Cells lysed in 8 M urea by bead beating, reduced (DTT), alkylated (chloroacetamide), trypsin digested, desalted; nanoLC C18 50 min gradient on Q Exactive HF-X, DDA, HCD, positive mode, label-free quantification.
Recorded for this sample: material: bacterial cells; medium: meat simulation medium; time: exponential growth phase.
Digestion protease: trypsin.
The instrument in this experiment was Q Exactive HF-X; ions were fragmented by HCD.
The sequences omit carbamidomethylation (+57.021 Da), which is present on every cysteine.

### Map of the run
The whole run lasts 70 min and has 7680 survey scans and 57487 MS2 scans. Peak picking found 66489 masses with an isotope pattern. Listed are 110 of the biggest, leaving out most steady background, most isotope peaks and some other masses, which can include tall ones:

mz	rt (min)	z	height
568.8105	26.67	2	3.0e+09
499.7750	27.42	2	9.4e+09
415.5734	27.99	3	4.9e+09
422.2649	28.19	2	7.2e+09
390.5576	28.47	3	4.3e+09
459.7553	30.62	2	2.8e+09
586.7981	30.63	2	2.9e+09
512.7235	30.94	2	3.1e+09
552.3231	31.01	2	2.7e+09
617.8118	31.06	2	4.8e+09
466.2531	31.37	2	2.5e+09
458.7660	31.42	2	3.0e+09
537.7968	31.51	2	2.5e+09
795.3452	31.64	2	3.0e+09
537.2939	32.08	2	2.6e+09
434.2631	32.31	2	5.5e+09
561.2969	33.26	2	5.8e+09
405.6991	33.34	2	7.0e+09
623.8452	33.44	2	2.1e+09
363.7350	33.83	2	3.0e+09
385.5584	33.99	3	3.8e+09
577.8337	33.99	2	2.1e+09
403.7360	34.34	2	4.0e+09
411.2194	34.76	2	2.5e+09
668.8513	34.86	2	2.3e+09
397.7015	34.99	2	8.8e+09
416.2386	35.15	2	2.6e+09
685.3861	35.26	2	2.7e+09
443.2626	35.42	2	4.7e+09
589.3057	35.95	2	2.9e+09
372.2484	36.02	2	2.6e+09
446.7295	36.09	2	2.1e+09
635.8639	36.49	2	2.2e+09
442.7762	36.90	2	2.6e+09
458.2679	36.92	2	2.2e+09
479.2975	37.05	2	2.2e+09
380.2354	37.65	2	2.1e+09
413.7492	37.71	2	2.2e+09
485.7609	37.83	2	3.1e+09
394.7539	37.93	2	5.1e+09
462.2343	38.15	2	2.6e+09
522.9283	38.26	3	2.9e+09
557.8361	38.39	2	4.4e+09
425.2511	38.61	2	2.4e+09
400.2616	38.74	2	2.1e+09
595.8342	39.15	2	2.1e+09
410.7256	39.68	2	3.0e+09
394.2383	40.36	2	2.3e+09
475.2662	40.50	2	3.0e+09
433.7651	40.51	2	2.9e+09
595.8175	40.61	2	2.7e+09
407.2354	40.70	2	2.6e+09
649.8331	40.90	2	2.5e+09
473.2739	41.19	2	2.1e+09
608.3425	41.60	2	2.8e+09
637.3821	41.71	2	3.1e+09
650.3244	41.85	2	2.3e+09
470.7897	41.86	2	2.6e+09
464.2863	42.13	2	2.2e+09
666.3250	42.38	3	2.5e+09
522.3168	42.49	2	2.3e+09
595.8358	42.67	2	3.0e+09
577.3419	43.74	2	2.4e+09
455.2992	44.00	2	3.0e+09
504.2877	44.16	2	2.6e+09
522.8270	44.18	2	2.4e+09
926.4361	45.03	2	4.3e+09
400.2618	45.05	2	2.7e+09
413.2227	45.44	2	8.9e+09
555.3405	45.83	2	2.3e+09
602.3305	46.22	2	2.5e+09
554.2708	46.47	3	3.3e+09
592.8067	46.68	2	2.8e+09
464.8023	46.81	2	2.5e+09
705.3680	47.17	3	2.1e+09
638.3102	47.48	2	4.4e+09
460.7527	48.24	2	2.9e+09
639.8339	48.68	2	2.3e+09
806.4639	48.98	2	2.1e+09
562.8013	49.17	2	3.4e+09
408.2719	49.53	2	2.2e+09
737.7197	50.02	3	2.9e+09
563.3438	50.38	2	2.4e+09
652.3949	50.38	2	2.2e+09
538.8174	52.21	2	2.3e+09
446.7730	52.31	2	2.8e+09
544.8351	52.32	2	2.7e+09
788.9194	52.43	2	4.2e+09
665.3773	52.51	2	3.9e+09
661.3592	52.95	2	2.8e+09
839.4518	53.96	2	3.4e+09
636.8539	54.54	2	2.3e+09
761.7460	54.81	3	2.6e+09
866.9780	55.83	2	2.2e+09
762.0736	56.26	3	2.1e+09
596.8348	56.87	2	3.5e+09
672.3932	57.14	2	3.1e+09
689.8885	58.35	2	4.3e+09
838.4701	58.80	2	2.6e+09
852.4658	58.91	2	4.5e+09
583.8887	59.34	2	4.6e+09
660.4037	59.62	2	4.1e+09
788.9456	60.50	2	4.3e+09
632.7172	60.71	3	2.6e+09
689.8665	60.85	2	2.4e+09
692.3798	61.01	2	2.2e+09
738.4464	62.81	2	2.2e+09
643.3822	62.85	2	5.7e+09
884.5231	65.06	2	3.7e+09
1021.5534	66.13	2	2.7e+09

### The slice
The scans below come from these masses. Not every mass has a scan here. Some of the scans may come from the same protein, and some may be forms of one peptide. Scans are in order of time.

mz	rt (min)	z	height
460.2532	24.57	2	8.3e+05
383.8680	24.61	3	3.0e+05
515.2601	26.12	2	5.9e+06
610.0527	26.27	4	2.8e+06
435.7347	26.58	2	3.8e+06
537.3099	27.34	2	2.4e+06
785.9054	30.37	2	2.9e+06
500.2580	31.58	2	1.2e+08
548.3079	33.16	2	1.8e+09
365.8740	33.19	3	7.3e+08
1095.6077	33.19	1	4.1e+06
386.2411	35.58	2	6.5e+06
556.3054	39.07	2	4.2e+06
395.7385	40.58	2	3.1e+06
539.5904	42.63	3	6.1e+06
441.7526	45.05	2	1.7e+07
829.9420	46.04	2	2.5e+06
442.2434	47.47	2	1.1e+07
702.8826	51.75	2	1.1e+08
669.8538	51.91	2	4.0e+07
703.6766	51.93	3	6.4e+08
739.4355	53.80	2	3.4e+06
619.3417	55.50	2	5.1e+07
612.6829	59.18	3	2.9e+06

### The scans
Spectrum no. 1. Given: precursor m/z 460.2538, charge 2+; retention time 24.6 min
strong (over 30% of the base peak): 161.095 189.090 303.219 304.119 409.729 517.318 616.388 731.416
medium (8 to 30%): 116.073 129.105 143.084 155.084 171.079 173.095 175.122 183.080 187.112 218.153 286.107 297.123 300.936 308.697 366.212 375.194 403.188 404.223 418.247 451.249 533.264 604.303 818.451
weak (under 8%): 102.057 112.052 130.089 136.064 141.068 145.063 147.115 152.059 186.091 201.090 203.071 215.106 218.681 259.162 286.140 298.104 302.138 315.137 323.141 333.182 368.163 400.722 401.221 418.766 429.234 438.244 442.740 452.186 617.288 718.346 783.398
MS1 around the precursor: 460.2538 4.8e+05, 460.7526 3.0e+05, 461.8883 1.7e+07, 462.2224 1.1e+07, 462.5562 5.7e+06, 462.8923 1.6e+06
Fragment annotation:
m/z 175.122: y1
m/z 303.219: y2
m/z 418.247: y3
m/z 517.318: y4
m/z 259.162: y4²⁺
m/z 616.388: y5
m/z 308.697: y5²⁺
m/z 731.416: y6
m/z 366.212: y6²⁺
m/z 818.451: y7
m/z 409.729: y7²⁺
m/z 189.090: b2
m/z 304.119: b3
m/z 403.188: b4
m/z 617.288: b6
m/z 401.221: y3-NH3
m/z 400.722: y7-H2O²⁺
m/z 171.079: b2-H2O
m/z 286.107: b3-H2O
m/z 161.095: a2
m/z 375.194: a4
m/z 451.249: p-H2O²⁺
m/z 187.112: DV-CO internal
m/z 203.071: SD internal
m/z 215.106: DV internal
m/z 302.138: SDV internal
Proposed peptide: TSDVVDKR
Conf.: firm, 99%
Could also be: -
Source protein: Guanylate kinase (gmk, A0A1D2LYA5)

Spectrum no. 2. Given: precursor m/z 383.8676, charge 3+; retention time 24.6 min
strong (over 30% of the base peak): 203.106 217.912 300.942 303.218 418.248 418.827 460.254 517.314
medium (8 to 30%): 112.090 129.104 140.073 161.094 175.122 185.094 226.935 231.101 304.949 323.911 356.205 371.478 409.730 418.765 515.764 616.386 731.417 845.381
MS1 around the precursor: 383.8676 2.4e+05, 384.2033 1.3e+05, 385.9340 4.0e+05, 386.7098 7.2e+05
Relative to scan 1, the neutral mass is about 230.09 Da heavier. Recurring here: scan 1's y1, y2, y3, y4, y5, y6 and y7²⁺.
Fragment annotation:
m/z 175.122: y1
m/z 303.218: y2
m/z 418.248: y3
m/z 517.314: y4
m/z 616.386: y5
m/z 731.417: y6
m/z 409.730: y7²⁺
m/z 460.254: y8²⁺
m/z 231.101: b2
m/z 203.106: a2
m/z 112.090: immonium R-NH3
Proposed peptide: TETSDVVDKR
Conf.: firm, 99%
Could also be: -
Source protein: Guanylate kinase (gmk, A0A1D2LYA5)

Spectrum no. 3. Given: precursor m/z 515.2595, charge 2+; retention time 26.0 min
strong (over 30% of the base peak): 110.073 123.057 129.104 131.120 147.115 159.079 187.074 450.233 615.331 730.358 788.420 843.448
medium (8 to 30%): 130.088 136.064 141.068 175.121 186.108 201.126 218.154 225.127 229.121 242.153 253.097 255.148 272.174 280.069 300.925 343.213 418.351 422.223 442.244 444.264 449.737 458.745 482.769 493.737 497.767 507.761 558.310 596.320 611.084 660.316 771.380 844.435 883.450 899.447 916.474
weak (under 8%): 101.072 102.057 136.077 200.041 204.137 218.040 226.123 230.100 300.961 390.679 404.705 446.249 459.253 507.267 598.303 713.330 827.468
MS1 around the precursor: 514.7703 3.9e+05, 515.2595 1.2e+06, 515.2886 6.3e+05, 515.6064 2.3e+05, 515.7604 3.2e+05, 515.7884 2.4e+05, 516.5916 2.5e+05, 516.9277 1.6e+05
Fragment annotation:
m/z 175.121: y1
m/z 272.174: y2
m/z 343.213: y3
m/z 444.264: y4
m/z 558.310: y5
m/z 615.331: y6
m/z 730.358: y7
m/z 843.448: y8
m/z 422.223: y8²⁺
m/z 187.074: b2
m/z 255.148: y2-NH3
m/z 598.303: y6-NH3
m/z 713.330: y7-NH3
m/z 159.079: a2
m/z 102.057: immonium E
Proposed peptide: GEIDGNTAPR
Conf.: firm, 99%
Could also be: -
Source protein: Anti-sigma factor antagonist (rsbV, A0A1D2K883)

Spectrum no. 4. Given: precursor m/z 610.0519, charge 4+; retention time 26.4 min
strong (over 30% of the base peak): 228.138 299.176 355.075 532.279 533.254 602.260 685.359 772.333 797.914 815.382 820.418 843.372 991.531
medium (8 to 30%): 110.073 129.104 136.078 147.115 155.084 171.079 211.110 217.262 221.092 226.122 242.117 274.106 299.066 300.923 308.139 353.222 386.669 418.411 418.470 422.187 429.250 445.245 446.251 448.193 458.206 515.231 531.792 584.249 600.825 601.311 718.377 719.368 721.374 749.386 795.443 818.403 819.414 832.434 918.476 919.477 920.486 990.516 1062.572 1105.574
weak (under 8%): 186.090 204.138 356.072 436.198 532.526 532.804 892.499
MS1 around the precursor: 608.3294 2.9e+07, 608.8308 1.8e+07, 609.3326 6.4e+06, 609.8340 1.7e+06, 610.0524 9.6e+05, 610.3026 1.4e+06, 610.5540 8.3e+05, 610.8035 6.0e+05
Fragment annotation: no ion series assigned
Proposed peptide: unidentified

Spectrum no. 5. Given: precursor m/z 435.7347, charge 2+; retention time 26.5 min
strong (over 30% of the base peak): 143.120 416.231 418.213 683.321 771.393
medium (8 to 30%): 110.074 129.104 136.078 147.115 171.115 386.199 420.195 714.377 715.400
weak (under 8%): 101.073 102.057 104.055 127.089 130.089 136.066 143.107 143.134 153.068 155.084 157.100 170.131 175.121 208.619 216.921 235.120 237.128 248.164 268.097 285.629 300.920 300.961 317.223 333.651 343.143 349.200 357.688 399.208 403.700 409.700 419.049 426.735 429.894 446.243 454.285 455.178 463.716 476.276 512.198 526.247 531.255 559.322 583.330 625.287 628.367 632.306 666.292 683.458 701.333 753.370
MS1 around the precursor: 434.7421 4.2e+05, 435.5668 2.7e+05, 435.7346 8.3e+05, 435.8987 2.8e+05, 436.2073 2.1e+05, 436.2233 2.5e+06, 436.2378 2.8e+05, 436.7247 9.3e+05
Fragment annotation:
m/z 147.115: y1
m/z 317.223: y3
m/z 454.285: y4
m/z 583.330: y5
m/z 714.377: y6
m/z 357.688: y6²⁺
m/z 771.393: y7
m/z 386.199: y7²⁺
m/z 157.100: b2
m/z 130.089: y1-NH3
m/z 129.104: a2
m/z 455.178: GMEH internal
m/z 102.057: immonium E
m/z 104.055: immonium M
m/z 110.074: immonium H
Proposed peptide: VGMEHGLK
Conf.: firm, 99%
Could also be: -
Source protein: Small ribosomal subunit protein uS11 (rpsK, A0A1D2KGU2)

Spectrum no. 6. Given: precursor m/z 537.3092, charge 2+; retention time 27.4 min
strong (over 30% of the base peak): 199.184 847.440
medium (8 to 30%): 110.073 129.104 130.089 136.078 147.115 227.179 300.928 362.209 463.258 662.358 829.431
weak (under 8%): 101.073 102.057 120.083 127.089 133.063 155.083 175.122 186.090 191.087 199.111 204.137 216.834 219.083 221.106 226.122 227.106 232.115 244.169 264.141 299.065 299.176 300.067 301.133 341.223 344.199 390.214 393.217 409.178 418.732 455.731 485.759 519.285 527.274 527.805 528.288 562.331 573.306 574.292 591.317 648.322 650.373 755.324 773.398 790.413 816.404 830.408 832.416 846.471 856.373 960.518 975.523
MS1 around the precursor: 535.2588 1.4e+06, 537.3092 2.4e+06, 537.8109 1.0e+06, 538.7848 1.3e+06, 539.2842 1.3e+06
Fragment annotation: no ion series assigned
Proposed peptide: none found

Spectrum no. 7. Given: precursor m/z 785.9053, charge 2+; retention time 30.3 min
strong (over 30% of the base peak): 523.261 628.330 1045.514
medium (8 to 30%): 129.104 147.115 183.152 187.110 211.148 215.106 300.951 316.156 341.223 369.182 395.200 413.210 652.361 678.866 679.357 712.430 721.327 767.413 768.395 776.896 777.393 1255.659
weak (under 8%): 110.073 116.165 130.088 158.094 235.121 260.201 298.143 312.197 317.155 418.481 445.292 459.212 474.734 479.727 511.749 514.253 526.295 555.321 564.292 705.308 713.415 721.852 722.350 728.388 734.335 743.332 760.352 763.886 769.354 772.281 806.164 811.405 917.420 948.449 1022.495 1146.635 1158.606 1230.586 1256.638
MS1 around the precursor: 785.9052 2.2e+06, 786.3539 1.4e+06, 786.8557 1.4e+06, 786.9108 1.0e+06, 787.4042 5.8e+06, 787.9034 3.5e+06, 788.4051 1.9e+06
Fragment annotation:
m/z 147.115: y1
m/z 341.223: y3
m/z 811.405: y7
m/z 948.449: y8
m/z 474.734: y8²⁺
m/z 1045.514: y9
m/z 523.261: y9²⁺
m/z 1158.606: y10
m/z 1255.659: y11
m/z 628.330: y11²⁺
m/z 728.388: y13²⁺
m/z 215.106: b2
m/z 316.156: b3
m/z 413.210: b4
m/z 526.295: b5
m/z 1230.586: b11
m/z 129.104: y1-H2O
m/z 130.088: y1-NH3
m/z 298.143: b3-H2O
m/z 395.200: b4-H2O
m/z 187.110: a2
m/z 776.896: p-H2O²⁺
m/z 777.393: p-NH3²⁺
m/z 183.152: PI-CO internal
m/z 211.148: PI internal
m/z 235.121: PH internal
m/z 312.197: TPI internal
m/z 110.073: immonium H
Proposed peptide: DVTPIPHN[Ammonia-loss]GCRPPK
Conf.: fair, 70%
Could also be: -
Source protein: Small ribosomal subunit protein uS11 (rpsK, A0A1D2KGU2), if the peptide is right

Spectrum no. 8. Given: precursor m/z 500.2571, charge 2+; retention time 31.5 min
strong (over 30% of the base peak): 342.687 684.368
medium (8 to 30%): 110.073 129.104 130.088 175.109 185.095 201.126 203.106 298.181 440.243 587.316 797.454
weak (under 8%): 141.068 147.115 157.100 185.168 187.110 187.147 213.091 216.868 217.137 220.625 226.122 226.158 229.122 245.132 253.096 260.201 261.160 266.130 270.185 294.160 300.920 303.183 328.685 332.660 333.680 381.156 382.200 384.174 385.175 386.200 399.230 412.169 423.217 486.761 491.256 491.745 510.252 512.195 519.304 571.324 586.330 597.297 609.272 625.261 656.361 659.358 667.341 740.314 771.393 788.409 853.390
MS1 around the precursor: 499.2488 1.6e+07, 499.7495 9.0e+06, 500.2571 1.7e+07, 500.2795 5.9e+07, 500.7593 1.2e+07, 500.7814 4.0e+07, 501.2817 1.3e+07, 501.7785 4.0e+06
Fragment annotation:
m/z 147.115: y1
m/z 260.201: y2
m/z 519.304: y4
m/z 656.361: y5
m/z 328.685: y5²⁺
m/z 771.393: y6
m/z 386.200: y6²⁺
m/z 229.122: b2
m/z 609.272: b5
m/z 740.314: b6
m/z 129.104: y1-H2O
m/z 130.088: y1-NH3
m/z 201.126: a2
m/z 491.256: p-H2O²⁺
m/z 491.745: p-NH3²⁺
m/z 110.073: immonium H
Proposed peptide: DIDHQMIK
Conf.: firm, 99%
Could also be: -
Source protein: Class I SAM-dependent RNA methyltransferase (CNY62_10755, A0A1D2KLR2)

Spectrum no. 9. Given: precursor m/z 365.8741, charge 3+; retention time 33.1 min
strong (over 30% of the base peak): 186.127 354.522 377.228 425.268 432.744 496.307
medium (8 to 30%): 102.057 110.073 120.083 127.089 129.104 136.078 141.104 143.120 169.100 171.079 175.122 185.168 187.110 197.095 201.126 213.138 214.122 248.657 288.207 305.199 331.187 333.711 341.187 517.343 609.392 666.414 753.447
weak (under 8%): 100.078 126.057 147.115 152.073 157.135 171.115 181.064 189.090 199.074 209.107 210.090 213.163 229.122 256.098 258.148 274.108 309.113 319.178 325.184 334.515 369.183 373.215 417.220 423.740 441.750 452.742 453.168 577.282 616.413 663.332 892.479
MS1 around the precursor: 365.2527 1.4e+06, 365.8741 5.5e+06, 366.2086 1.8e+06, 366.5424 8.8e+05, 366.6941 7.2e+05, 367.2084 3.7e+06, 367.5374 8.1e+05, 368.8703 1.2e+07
Fragment annotation:
m/z 175.122: y1
m/z 288.207: y2
m/z 425.268: y3
m/z 213.138: y3²⁺
m/z 496.307: y4
m/z 248.657: y4²⁺
m/z 609.392: y5
m/z 305.199: y5²⁺
m/z 666.414: y6
m/z 333.711: y6²⁺
m/z 753.447: y7
m/z 377.228: y7²⁺
m/z 441.750: y8²⁺
m/z 214.122: b2
m/z 432.744: y8-H2O²⁺
m/z 197.095: b2-NH3
m/z 186.127: a2
m/z 143.120: GI-CO internal
m/z 171.115: GI internal
m/z 201.126: VE-CO internal
m/z 209.107: AH internal
m/z 229.122: VE internal
m/z 256.098: ESG-H2O internal
m/z 258.148: SGI internal
m/z 274.108: ESG internal
m/z 102.057: immonium E
m/z 110.073: immonium H
Proposed peptide: NVESGIAHIR
Conf.: firm, 99%
Could also be: -
Source protein: Small ribosomal subunit protein uS11 (rpsK, A0A1D2KGU2)

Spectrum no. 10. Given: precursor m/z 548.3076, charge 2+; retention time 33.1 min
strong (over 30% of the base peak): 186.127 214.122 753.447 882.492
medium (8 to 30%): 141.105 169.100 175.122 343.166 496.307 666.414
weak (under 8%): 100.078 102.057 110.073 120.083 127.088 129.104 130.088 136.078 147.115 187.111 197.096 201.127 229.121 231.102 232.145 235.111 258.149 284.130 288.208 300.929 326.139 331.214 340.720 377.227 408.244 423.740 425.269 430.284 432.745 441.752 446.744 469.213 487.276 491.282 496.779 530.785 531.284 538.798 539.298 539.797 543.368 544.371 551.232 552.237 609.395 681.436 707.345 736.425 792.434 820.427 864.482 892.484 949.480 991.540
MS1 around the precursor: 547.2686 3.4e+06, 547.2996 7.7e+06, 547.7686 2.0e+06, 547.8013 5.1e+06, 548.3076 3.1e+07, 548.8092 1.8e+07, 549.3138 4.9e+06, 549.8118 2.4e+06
Same neutral mass as scan 9, at another charge and at about the same time. Recurring here: scan 9's y2, y3, y4, y5, y6, y7, y7²⁺ and y8²⁺.
Fragment annotation:
m/z 175.122: y1
m/z 288.208: y2
m/z 425.269: y3
m/z 496.307: y4
m/z 609.395: y5
m/z 666.414: y6
m/z 753.447: y7
m/z 377.227: y7²⁺
m/z 882.492: y8
m/z 441.752: y8²⁺
m/z 491.282: y9²⁺
m/z 214.122: b2
m/z 343.166: b3
m/z 408.244: y3-NH3
m/z 736.425: y7-NH3
m/z 864.482: y8-H2O
m/z 432.745: y8-H2O²⁺
m/z 197.096: b2-NH3
m/z 326.139: b3-NH3
m/z 469.213: b5-H2O
m/z 186.127: a2
m/z 539.298: p-H2O²⁺
m/z 539.797: p-NH3²⁺
m/z 201.127: VE-CO internal
m/z 229.121: VE internal
m/z 258.149: SGI internal
m/z 102.057: immonium E
m/z 110.073: immonium H
Proposed peptide: NVESGIAHIR
Conf.: firm, 99%
Could also be: -
Source protein: Small ribosomal subunit protein uS11 (rpsK, A0A1D2KGU2)

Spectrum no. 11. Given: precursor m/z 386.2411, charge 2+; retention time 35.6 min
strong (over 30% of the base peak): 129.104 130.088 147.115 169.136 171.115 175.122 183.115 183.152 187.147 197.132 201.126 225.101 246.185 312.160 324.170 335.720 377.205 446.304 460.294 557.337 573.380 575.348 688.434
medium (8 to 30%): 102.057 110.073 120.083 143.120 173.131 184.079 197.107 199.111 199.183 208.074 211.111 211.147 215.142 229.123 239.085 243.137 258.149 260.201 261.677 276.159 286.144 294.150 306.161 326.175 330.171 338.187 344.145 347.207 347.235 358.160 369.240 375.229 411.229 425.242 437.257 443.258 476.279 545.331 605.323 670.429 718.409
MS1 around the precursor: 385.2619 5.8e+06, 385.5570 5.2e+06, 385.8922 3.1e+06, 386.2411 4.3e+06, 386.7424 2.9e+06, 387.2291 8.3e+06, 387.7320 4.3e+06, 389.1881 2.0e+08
Fragment annotation:
m/z 147.115: y1
m/z 246.185: y2
m/z 347.235: y3
m/z 446.304: y4
m/z 575.348: y5
m/z 688.434: y6
m/z 197.132: b2
m/z 326.175: b3
m/z 425.242: b4
m/z 129.104: y1-H2O
m/z 130.088: y1-NH3
m/z 215.142: y4-NH3²⁺
m/z 557.337: y5-H2O
m/z 670.429: y6-H2O
m/z 169.136: a2
m/z 312.160: EVT-H2O internal
m/z 330.171: EVT internal
m/z 443.258: LEVT internal
m/z 102.057: immonium E
Proposed peptide: T[Dehydrated]LEVTVK
Conf.: fair, 75%
Could also be: TLE[Dehydrated]VTVK - speculative, 10%
The fragments leave the site open.
Source protein: Small ribosomal subunit protein uS11 (rpsK, A0A1D2KGU2)

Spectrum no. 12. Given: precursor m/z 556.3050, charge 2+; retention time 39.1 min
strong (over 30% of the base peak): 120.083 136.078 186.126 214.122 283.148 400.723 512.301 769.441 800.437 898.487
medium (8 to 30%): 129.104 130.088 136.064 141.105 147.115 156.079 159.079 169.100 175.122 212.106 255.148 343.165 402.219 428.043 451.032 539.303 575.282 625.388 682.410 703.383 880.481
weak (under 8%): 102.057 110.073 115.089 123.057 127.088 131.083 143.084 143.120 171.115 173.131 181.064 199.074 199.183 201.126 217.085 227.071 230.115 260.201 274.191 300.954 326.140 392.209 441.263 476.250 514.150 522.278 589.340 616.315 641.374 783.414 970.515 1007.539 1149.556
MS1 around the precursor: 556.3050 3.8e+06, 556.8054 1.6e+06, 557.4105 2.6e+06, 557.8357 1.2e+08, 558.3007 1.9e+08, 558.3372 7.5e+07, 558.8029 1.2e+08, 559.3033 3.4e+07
Relative to scan 10, the neutral mass is about 15.99 Da heavier. Recurring here: that scan's b2, b3 and y1. Shifted by that mass: scan 10's y3 to 441.263, y4 to 512.301, y5 to 625.388, y6 to 682.410, y7 to 769.441.
Fragment annotation:
m/z 175.122: y1
m/z 441.263: y3
m/z 512.301: y4
m/z 625.388: y5
m/z 682.410: y6
m/z 769.441: y7
m/z 898.487: y8
m/z 214.122: b2
m/z 343.165: b3
m/z 880.481: y8-H2O
m/z 326.140: b3-NH3
m/z 186.126: a2
m/z 143.120: GI-CO internal
m/z 171.115: GI internal
m/z 199.074: ES-H2O internal
m/z 217.085: ES internal
m/z 102.057: immonium E
m/z 110.073: immonium H
Proposed peptide: NVESGIAH[Oxidation]IR
Conf.: fair, 75%
Could also be: -
Source protein: Small ribosomal subunit protein uS11 (rpsK, A0A1D2KGU2), if the peptide is right

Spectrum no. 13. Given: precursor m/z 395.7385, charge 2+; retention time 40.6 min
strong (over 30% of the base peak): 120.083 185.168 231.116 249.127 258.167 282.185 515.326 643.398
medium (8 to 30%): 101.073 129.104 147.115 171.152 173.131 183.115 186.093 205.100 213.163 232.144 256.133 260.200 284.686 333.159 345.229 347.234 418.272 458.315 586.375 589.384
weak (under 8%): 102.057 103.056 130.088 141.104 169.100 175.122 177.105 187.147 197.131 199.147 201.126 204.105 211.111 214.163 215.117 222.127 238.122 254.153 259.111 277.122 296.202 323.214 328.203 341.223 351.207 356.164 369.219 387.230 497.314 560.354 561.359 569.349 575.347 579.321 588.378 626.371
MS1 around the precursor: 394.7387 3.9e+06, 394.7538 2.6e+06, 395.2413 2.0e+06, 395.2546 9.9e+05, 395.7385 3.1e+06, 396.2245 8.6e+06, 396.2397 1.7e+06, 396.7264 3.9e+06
Fragment annotation:
m/z 175.122: y1
m/z 232.144: y2
m/z 345.229: y3
m/z 458.315: y4
m/z 586.375: y5
m/z 643.398: y6
m/z 205.100: b2
m/z 333.159: b3
m/z 215.117: y2-NH3
m/z 328.203: y3-NH3
m/z 569.349: y5-NH3
m/z 626.371: y6-NH3
m/z 177.105: a2
m/z 101.073: immonium Q
m/z 120.083: immonium F
Proposed peptide: FGQILGR
Conf.: firm, 99%
Could also be: -
Source protein: Factor involved in shape determination and osmotic tolerance (ylmG, A0A1D2LBK7)

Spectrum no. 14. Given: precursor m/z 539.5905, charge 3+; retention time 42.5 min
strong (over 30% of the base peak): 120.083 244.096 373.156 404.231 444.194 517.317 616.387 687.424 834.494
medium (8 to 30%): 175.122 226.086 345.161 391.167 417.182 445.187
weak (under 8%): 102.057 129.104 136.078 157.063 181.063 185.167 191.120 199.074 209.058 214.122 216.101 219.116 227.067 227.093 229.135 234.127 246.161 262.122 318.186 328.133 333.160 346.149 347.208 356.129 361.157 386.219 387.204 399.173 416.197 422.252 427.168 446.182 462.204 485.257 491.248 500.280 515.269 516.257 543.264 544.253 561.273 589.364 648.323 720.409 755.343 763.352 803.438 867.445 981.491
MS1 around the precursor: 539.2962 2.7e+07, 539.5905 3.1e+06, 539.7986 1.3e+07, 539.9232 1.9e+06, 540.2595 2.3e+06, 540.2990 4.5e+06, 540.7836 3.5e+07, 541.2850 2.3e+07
Fragment annotation:
m/z 175.122: y1
m/z 485.257: y3
m/z 648.323: y4
m/z 763.352: y5
m/z 755.343: b7
m/z 102.057: immonium E
m/z 120.083: immonium F
m/z 136.078: immonium Y
Proposed peptide: RPGEEEGVDYYFR
Conf.: good, 90%
Could also be: -
Source protein: Guanylate kinase (gmk, A0A1D2LYA5)
Probably co-isolated: ENFAVIGTAR [z=2] - b2 244.096, y2 246.161, y3 347.208, b3 391.167, y4 404.231, b4 462.204, y5 517.317, b5 561.273, y6 616.387, y7 687.424, y8 834.494

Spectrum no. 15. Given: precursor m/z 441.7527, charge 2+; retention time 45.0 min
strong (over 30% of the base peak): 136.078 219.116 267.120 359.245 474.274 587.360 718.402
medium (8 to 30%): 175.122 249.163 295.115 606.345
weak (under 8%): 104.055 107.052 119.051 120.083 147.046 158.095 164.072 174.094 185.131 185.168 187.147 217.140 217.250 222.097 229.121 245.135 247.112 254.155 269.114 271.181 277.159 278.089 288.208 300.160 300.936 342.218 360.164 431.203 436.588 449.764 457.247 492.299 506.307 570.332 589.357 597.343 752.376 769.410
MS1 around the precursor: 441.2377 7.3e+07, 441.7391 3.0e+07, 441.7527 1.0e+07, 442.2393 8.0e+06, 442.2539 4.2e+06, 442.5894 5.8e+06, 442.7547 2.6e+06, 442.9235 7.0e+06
Fragment annotation:
m/z 175.122: y1
m/z 288.208: y2
m/z 492.299: y4
m/z 606.345: y5
m/z 769.410: y6
m/z 277.159: b2
m/z 158.095: y1-NH3
m/z 271.181: y2-NH3
m/z 752.376: y6-NH3
m/z 431.203: b4-NH3
m/z 249.163: a2
m/z 120.083: immonium F
m/z 136.078: immonium Y
Proposed peptide: LYNGFLR
Conf.: firm, 99%
Could also be: -
Source protein: Class I SAM-dependent RNA methyltransferase (CNY62_10755, A0A1D2KLR2)
Probably co-isolated: YMIDALR [z=2] - b2 295.115, y3 359.245, y4 474.274, y5 587.360, y6 718.402

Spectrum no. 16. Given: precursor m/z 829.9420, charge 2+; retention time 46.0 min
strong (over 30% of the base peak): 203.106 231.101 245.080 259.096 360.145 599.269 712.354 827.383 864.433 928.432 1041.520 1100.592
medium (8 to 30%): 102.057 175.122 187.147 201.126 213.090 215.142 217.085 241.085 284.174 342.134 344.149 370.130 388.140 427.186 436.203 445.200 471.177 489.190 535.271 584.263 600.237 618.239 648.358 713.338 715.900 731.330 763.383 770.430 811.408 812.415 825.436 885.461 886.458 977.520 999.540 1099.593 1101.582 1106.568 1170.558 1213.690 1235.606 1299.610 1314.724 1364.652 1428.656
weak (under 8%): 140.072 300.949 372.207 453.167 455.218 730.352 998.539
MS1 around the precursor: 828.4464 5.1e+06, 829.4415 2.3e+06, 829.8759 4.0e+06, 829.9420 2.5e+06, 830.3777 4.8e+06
Fragment annotation:
m/z 284.174: y2
m/z 770.430: y8
m/z 885.461: y9
m/z 998.539: y10
m/z 1099.593: y11
m/z 245.080: b2
m/z 344.149: b3
m/z 445.200: b4
m/z 648.358: y13-H2O²⁺
m/z 427.186: b4-H2O
m/z 217.085: a2
m/z 102.057: immonium E
m/z 886.458: y9 isotope
m/z 999.540: y10 isotope
m/z 1100.592: y11 isotope
Proposed peptide: DEVTLTLDTSGAGLHK selected as M+2
Conf.: good, 90%
Could also be: -
Source protein: Class I SAM-dependent RNA methyltransferase (CNY62_10755, A0A1D2KLR2)

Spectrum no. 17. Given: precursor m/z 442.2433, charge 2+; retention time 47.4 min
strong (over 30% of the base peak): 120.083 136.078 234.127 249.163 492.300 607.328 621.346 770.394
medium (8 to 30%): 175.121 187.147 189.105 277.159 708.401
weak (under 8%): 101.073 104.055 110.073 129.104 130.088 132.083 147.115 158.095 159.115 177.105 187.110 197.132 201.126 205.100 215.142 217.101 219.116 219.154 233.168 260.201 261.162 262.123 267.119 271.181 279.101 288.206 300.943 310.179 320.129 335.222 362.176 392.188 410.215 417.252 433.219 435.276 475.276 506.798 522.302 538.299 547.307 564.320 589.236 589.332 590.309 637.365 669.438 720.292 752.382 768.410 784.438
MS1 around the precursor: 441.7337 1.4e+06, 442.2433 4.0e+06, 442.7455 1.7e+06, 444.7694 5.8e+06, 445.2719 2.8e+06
Compared with scan 15, this peptide measures about 0.98 Da heavier. Shared peaks include that scan's b2, y1, y2 and y4. Moved by the same mass: that scan's y5 to 607.328, y6 to 770.394.
Fragment annotation:
m/z 175.121: y1
m/z 288.206: y2
m/z 435.276: y3
m/z 492.300: y4
m/z 607.328: y5
m/z 770.394: y6
m/z 277.159: b2
m/z 392.188: b3
m/z 158.095: y1-NH3
m/z 271.181: y2-NH3
m/z 475.276: y4-NH3
m/z 249.163: a2
m/z 177.105: GF-CO internal
m/z 205.100: GF internal
m/z 233.168: FL-CO internal
m/z 261.162: FL internal
m/z 279.101: YN[Deamidated] internal
m/z 320.129: N[Deamidated]GF internal
m/z 120.083: immonium F
m/z 136.078: immonium Y
Proposed peptide: LYN[Deamidated]GFLR
Conf.: firm, 99%
Could also be: -
Source protein: Class I SAM-dependent RNA methyltransferase (CNY62_10755, A0A1D2KLR2)

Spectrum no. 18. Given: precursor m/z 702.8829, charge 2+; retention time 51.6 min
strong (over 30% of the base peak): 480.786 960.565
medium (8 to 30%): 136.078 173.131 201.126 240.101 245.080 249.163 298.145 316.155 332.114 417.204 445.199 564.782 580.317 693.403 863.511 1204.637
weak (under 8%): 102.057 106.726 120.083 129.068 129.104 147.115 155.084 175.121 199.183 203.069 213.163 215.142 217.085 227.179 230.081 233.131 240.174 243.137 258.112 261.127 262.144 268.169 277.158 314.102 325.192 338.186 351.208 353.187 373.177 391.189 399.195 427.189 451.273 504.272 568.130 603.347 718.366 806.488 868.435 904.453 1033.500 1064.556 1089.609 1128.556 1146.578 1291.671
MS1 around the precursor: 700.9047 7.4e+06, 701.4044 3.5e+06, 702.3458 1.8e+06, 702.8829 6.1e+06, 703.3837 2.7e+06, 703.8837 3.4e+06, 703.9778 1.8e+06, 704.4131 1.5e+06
Fragment annotation:
m/z 175.121: y1
m/z 338.186: y2
m/z 451.273: y3
m/z 580.317: y4
m/z 693.403: y5
m/z 806.488: y6
m/z 863.511: y7
m/z 960.565: y8
m/z 480.786: y8²⁺
m/z 1089.609: y9
m/z 1204.637: y10
m/z 1291.671: y11
m/z 201.126: b2
m/z 316.155: b3
m/z 445.199: b4
m/z 298.145: b3-H2O
m/z 427.189: b4-H2O
m/z 173.131: a2
m/z 417.204: a4
m/z 155.084: PG internal
m/z 199.183: II-CO internal
m/z 203.069: SD internal
m/z 215.142: IE-CO internal
m/z 217.085: DE-CO internal
m/z 227.179: II internal
m/z 243.137: IE internal
m/z 245.080: DE internal
m/z 249.163: IY-CO internal
m/z 268.169: PGI internal
m/z 277.158: IY internal
m/z 314.102: SDE-H2O internal
m/z 332.114: SDE internal
m/z 102.057: immonium E
m/z 136.078: immonium Y
Proposed peptide: LSDEPGIIEIYR
Conf.: firm, 99%
Could also be: -
Source protein: Class I SAM-dependent RNA methyltransferase (CNY62_10755, A0A1D2KLR2)
Probably co-isolated: EQLEWDVIEDK [z=2] - y1 147.115, b2 258.112, y2 262.144, y3 391.189, y4 504.272, y5 603.347, y7 904.453, y8 1033.500, y9 1146.578

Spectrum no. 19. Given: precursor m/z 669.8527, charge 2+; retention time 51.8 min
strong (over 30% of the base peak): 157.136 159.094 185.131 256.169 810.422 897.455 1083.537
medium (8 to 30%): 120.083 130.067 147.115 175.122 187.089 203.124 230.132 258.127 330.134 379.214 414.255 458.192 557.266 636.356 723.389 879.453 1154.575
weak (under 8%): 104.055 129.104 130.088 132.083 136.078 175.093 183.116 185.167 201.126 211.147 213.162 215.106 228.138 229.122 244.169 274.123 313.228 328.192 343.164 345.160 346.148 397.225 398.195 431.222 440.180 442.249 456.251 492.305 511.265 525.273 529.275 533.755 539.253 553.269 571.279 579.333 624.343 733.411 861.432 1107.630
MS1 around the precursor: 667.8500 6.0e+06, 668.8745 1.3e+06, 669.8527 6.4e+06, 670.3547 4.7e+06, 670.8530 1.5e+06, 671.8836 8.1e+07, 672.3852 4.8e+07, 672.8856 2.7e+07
Fragment annotation:
m/z 175.122: y1
m/z 379.214: y3
m/z 492.305: y4
m/z 579.333: y5
m/z 636.356: y6
m/z 723.389: y7
m/z 810.422: y8
m/z 897.455: y9
m/z 1083.537: y10
m/z 1154.575: y11
m/z 185.131: b2
m/z 256.169: b3
m/z 442.249: b4
m/z 533.755: y10-NH3²⁺
m/z 157.136: a2
m/z 414.255: a4
m/z 183.116: SL-H2O internal
m/z 201.126: SL internal
m/z 230.132: AW-CO internal
m/z 258.127: AW internal
m/z 274.123: WS internal
m/z 345.160: AWS internal
m/z 120.083: immonium F
m/z 159.094: immonium W
Proposed peptide: ALAWSSSGSLGFR
Conf.: firm, 99%
Could also be: -
Source protein: Small ribosomal subunit protein uS11 (rpsK, A0A1D2KGU2)

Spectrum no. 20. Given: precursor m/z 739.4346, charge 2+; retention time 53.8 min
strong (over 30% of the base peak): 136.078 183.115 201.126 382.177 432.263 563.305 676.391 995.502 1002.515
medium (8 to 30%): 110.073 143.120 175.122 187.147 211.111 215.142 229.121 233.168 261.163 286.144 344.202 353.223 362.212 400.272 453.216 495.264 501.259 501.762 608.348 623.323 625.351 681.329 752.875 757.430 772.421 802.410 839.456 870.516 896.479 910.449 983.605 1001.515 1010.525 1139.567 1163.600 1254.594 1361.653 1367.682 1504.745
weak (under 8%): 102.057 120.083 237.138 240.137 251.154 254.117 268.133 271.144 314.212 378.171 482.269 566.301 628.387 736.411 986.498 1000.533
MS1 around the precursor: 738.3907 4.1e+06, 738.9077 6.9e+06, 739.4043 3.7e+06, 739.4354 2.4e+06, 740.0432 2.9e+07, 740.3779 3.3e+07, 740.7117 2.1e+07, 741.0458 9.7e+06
Fragment annotation:
m/z 175.122: y1
m/z 400.272: y3
m/z 628.387: y5
m/z 757.430: y6
m/z 870.516: y7
m/z 983.605: y8
m/z 271.144: b3
m/z 382.177: b4
m/z 495.264: b5
m/z 608.348: b6
m/z 254.117: b3-NH3
m/z 102.057: immonium E
Proposed peptide: VNGQ[Ammonia-loss]LLIEEVPKR
Conf.: tentative, 45%
Could also be: VN[Ammonia-loss]GQLLIEEVPKR - speculative, 30%
The fragments leave the site open.
Source protein: Anti-sigma factor antagonist (rsbV, A0A1D2K883), if the peptide is right

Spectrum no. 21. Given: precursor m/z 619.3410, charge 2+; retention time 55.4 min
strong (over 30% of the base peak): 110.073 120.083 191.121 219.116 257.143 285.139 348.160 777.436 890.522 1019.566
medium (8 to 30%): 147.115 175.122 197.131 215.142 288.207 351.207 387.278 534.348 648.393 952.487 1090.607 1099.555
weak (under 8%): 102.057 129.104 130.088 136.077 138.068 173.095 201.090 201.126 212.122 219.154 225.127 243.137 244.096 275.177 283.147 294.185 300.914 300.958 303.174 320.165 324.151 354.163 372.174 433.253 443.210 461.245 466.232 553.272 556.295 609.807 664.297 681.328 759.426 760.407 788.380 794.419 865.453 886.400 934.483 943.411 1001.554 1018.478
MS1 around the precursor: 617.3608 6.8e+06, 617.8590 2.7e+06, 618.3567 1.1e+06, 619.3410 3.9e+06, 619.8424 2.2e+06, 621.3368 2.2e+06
Fragment annotation:
m/z 175.122: y1
m/z 288.207: y2
m/z 387.278: y3
m/z 534.348: y4
m/z 648.393: y5
m/z 777.436: y6
m/z 890.522: y7
m/z 1019.566: y8
m/z 1090.607: y9
m/z 219.116: b2
m/z 348.160: b3
m/z 461.245: b4
m/z 759.426: y6-H2O
m/z 760.407: y6-NH3
m/z 1001.554: y8-H2O
m/z 191.121: a2
m/z 320.165: a3
m/z 433.253: a4
m/z 173.095: AE-CO internal
m/z 201.090: AE internal
m/z 215.142: EI-CO internal
m/z 225.127: EI-H2O internal
m/z 243.137: EI internal
m/z 244.096: EN internal
m/z 102.057: immonium E
m/z 120.083: immonium F
Proposed peptide: FAEIENFVIR
Conf.: firm, 99%
Could also be: -
Source protein: Anti-sigma factor antagonist (rsbV, A0A1D2K883)

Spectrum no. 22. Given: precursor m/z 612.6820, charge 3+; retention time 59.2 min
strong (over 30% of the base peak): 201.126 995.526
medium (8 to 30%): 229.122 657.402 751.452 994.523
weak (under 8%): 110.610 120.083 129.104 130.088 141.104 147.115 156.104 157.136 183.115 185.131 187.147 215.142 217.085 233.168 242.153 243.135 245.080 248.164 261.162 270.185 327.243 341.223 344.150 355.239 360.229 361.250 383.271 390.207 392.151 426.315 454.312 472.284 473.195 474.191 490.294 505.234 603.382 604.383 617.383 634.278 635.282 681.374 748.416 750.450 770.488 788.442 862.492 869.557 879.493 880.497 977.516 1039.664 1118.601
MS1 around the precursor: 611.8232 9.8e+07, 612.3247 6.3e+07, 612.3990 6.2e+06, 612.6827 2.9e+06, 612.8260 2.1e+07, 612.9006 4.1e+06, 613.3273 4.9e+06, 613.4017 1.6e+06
Fragment annotation:
m/z 147.115: y1
m/z 617.383: y5
m/z 681.374: y12²⁺
m/z 788.442: y14²⁺
m/z 261.162: b2
m/z 129.104: y1-H2O
m/z 130.088: y1-NH3
m/z 233.168: a2
m/z 120.083: immonium F
Proposed peptide: LFTITGLDNIMSINRK
Conf.: good, 90%
Could also be: -
Source protein: Anti-sigma factor antagonist (rsbV, A0A1D2K883)
Probably co-isolated: DIDEFLELTK [z=2] - b2 229.122, y2 248.164, b3 344.150, y3 361.250, b4 473.195, y4 490.294, y5 603.382, y6 750.450, y7 879.493, y8 994.523

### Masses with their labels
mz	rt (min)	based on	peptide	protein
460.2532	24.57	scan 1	TSDVVDKR	gmk
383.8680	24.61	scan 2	TETSDVVDKR	gmk
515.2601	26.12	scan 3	GEIDGNTAPR	rsbV
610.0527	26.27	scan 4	unknown	-
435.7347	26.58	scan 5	VGMEHGLK	rpsK
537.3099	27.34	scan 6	unknown	-
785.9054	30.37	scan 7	DVTPIPHN[Ammonia-loss]GCRPPK (uncertain)	rpsK, if the peptide is right
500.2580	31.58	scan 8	DIDHQMIK	Class I SAM-dependent RNA methyltransferase (A0A1D2KLR2)
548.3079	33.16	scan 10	NVESGIAHIR	rpsK
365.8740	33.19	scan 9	NVESGIAHIR	rpsK
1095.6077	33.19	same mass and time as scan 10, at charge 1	NVESGIAHIR	rpsK
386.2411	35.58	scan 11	T[Dehydrated]LEVTVK (site uncertain)	rpsK
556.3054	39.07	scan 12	NVESGIAH[Oxidation]IR (uncertain)	rpsK, if the peptide is right
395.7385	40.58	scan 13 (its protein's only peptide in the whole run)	FGQILGR	ylmG (rests on one peptide)
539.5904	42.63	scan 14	RPGEEEGVDYYFR	gmk
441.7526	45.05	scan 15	LYNGFLR	Class I SAM-dependent RNA methyltransferase (A0A1D2KLR2)
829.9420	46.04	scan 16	DEVTLTLDTSGAGLHK selected as M+2	Class I SAM-dependent RNA methyltransferase (A0A1D2KLR2)
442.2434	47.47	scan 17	LYN[Deamidated]GFLR	Class I SAM-dependent RNA methyltransferase (A0A1D2KLR2)
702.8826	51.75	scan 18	LSDEPGIIEIYR	Class I SAM-dependent RNA methyltransferase (A0A1D2KLR2)
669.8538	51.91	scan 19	ALAWSSSGSLGFR	rpsK
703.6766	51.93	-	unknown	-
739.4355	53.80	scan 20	VNGQ[Ammonia-loss]LLIEEVPKR (only a guess)	rsbV, if the peptide is right
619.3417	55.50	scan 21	FAEIENFVIR	rsbV
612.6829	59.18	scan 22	LFTITGLDNIMSINRK	rsbV

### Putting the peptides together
- Scans 1, 2 and 14: 3 peptides of Guanylate kinase (gmk, A0A1D2LYA5). These scans cover residues 45-57 and 140-149 of its 206 residues.
- Scans 3, 21 and 22: 3 peptides of Anti-sigma factor antagonist (rsbV, A0A1D2K883). These scans cover residues 21-30, 38-47 and 90-105 of its 114 residues. Scan 20 may belong here too.
- Scans 5, 9, 10, 11 and 19: 4 peptides of Small ribosomal subunit protein uS11 (rpsK, A0A1D2KGU2). These scans cover residues 15-24, 41-53 and 73-87 of its 129 residues. Scans 7 and 12 may belong here too.
- Scans 8, 15, 16, 17 and 18: 4 peptides of Class I SAM-dependent RNA methyltransferase (CNY62_10755, A0A1D2KLR2). These scans cover residues 148-163, 260-267, 312-323 and 360-366 of its 384 residues.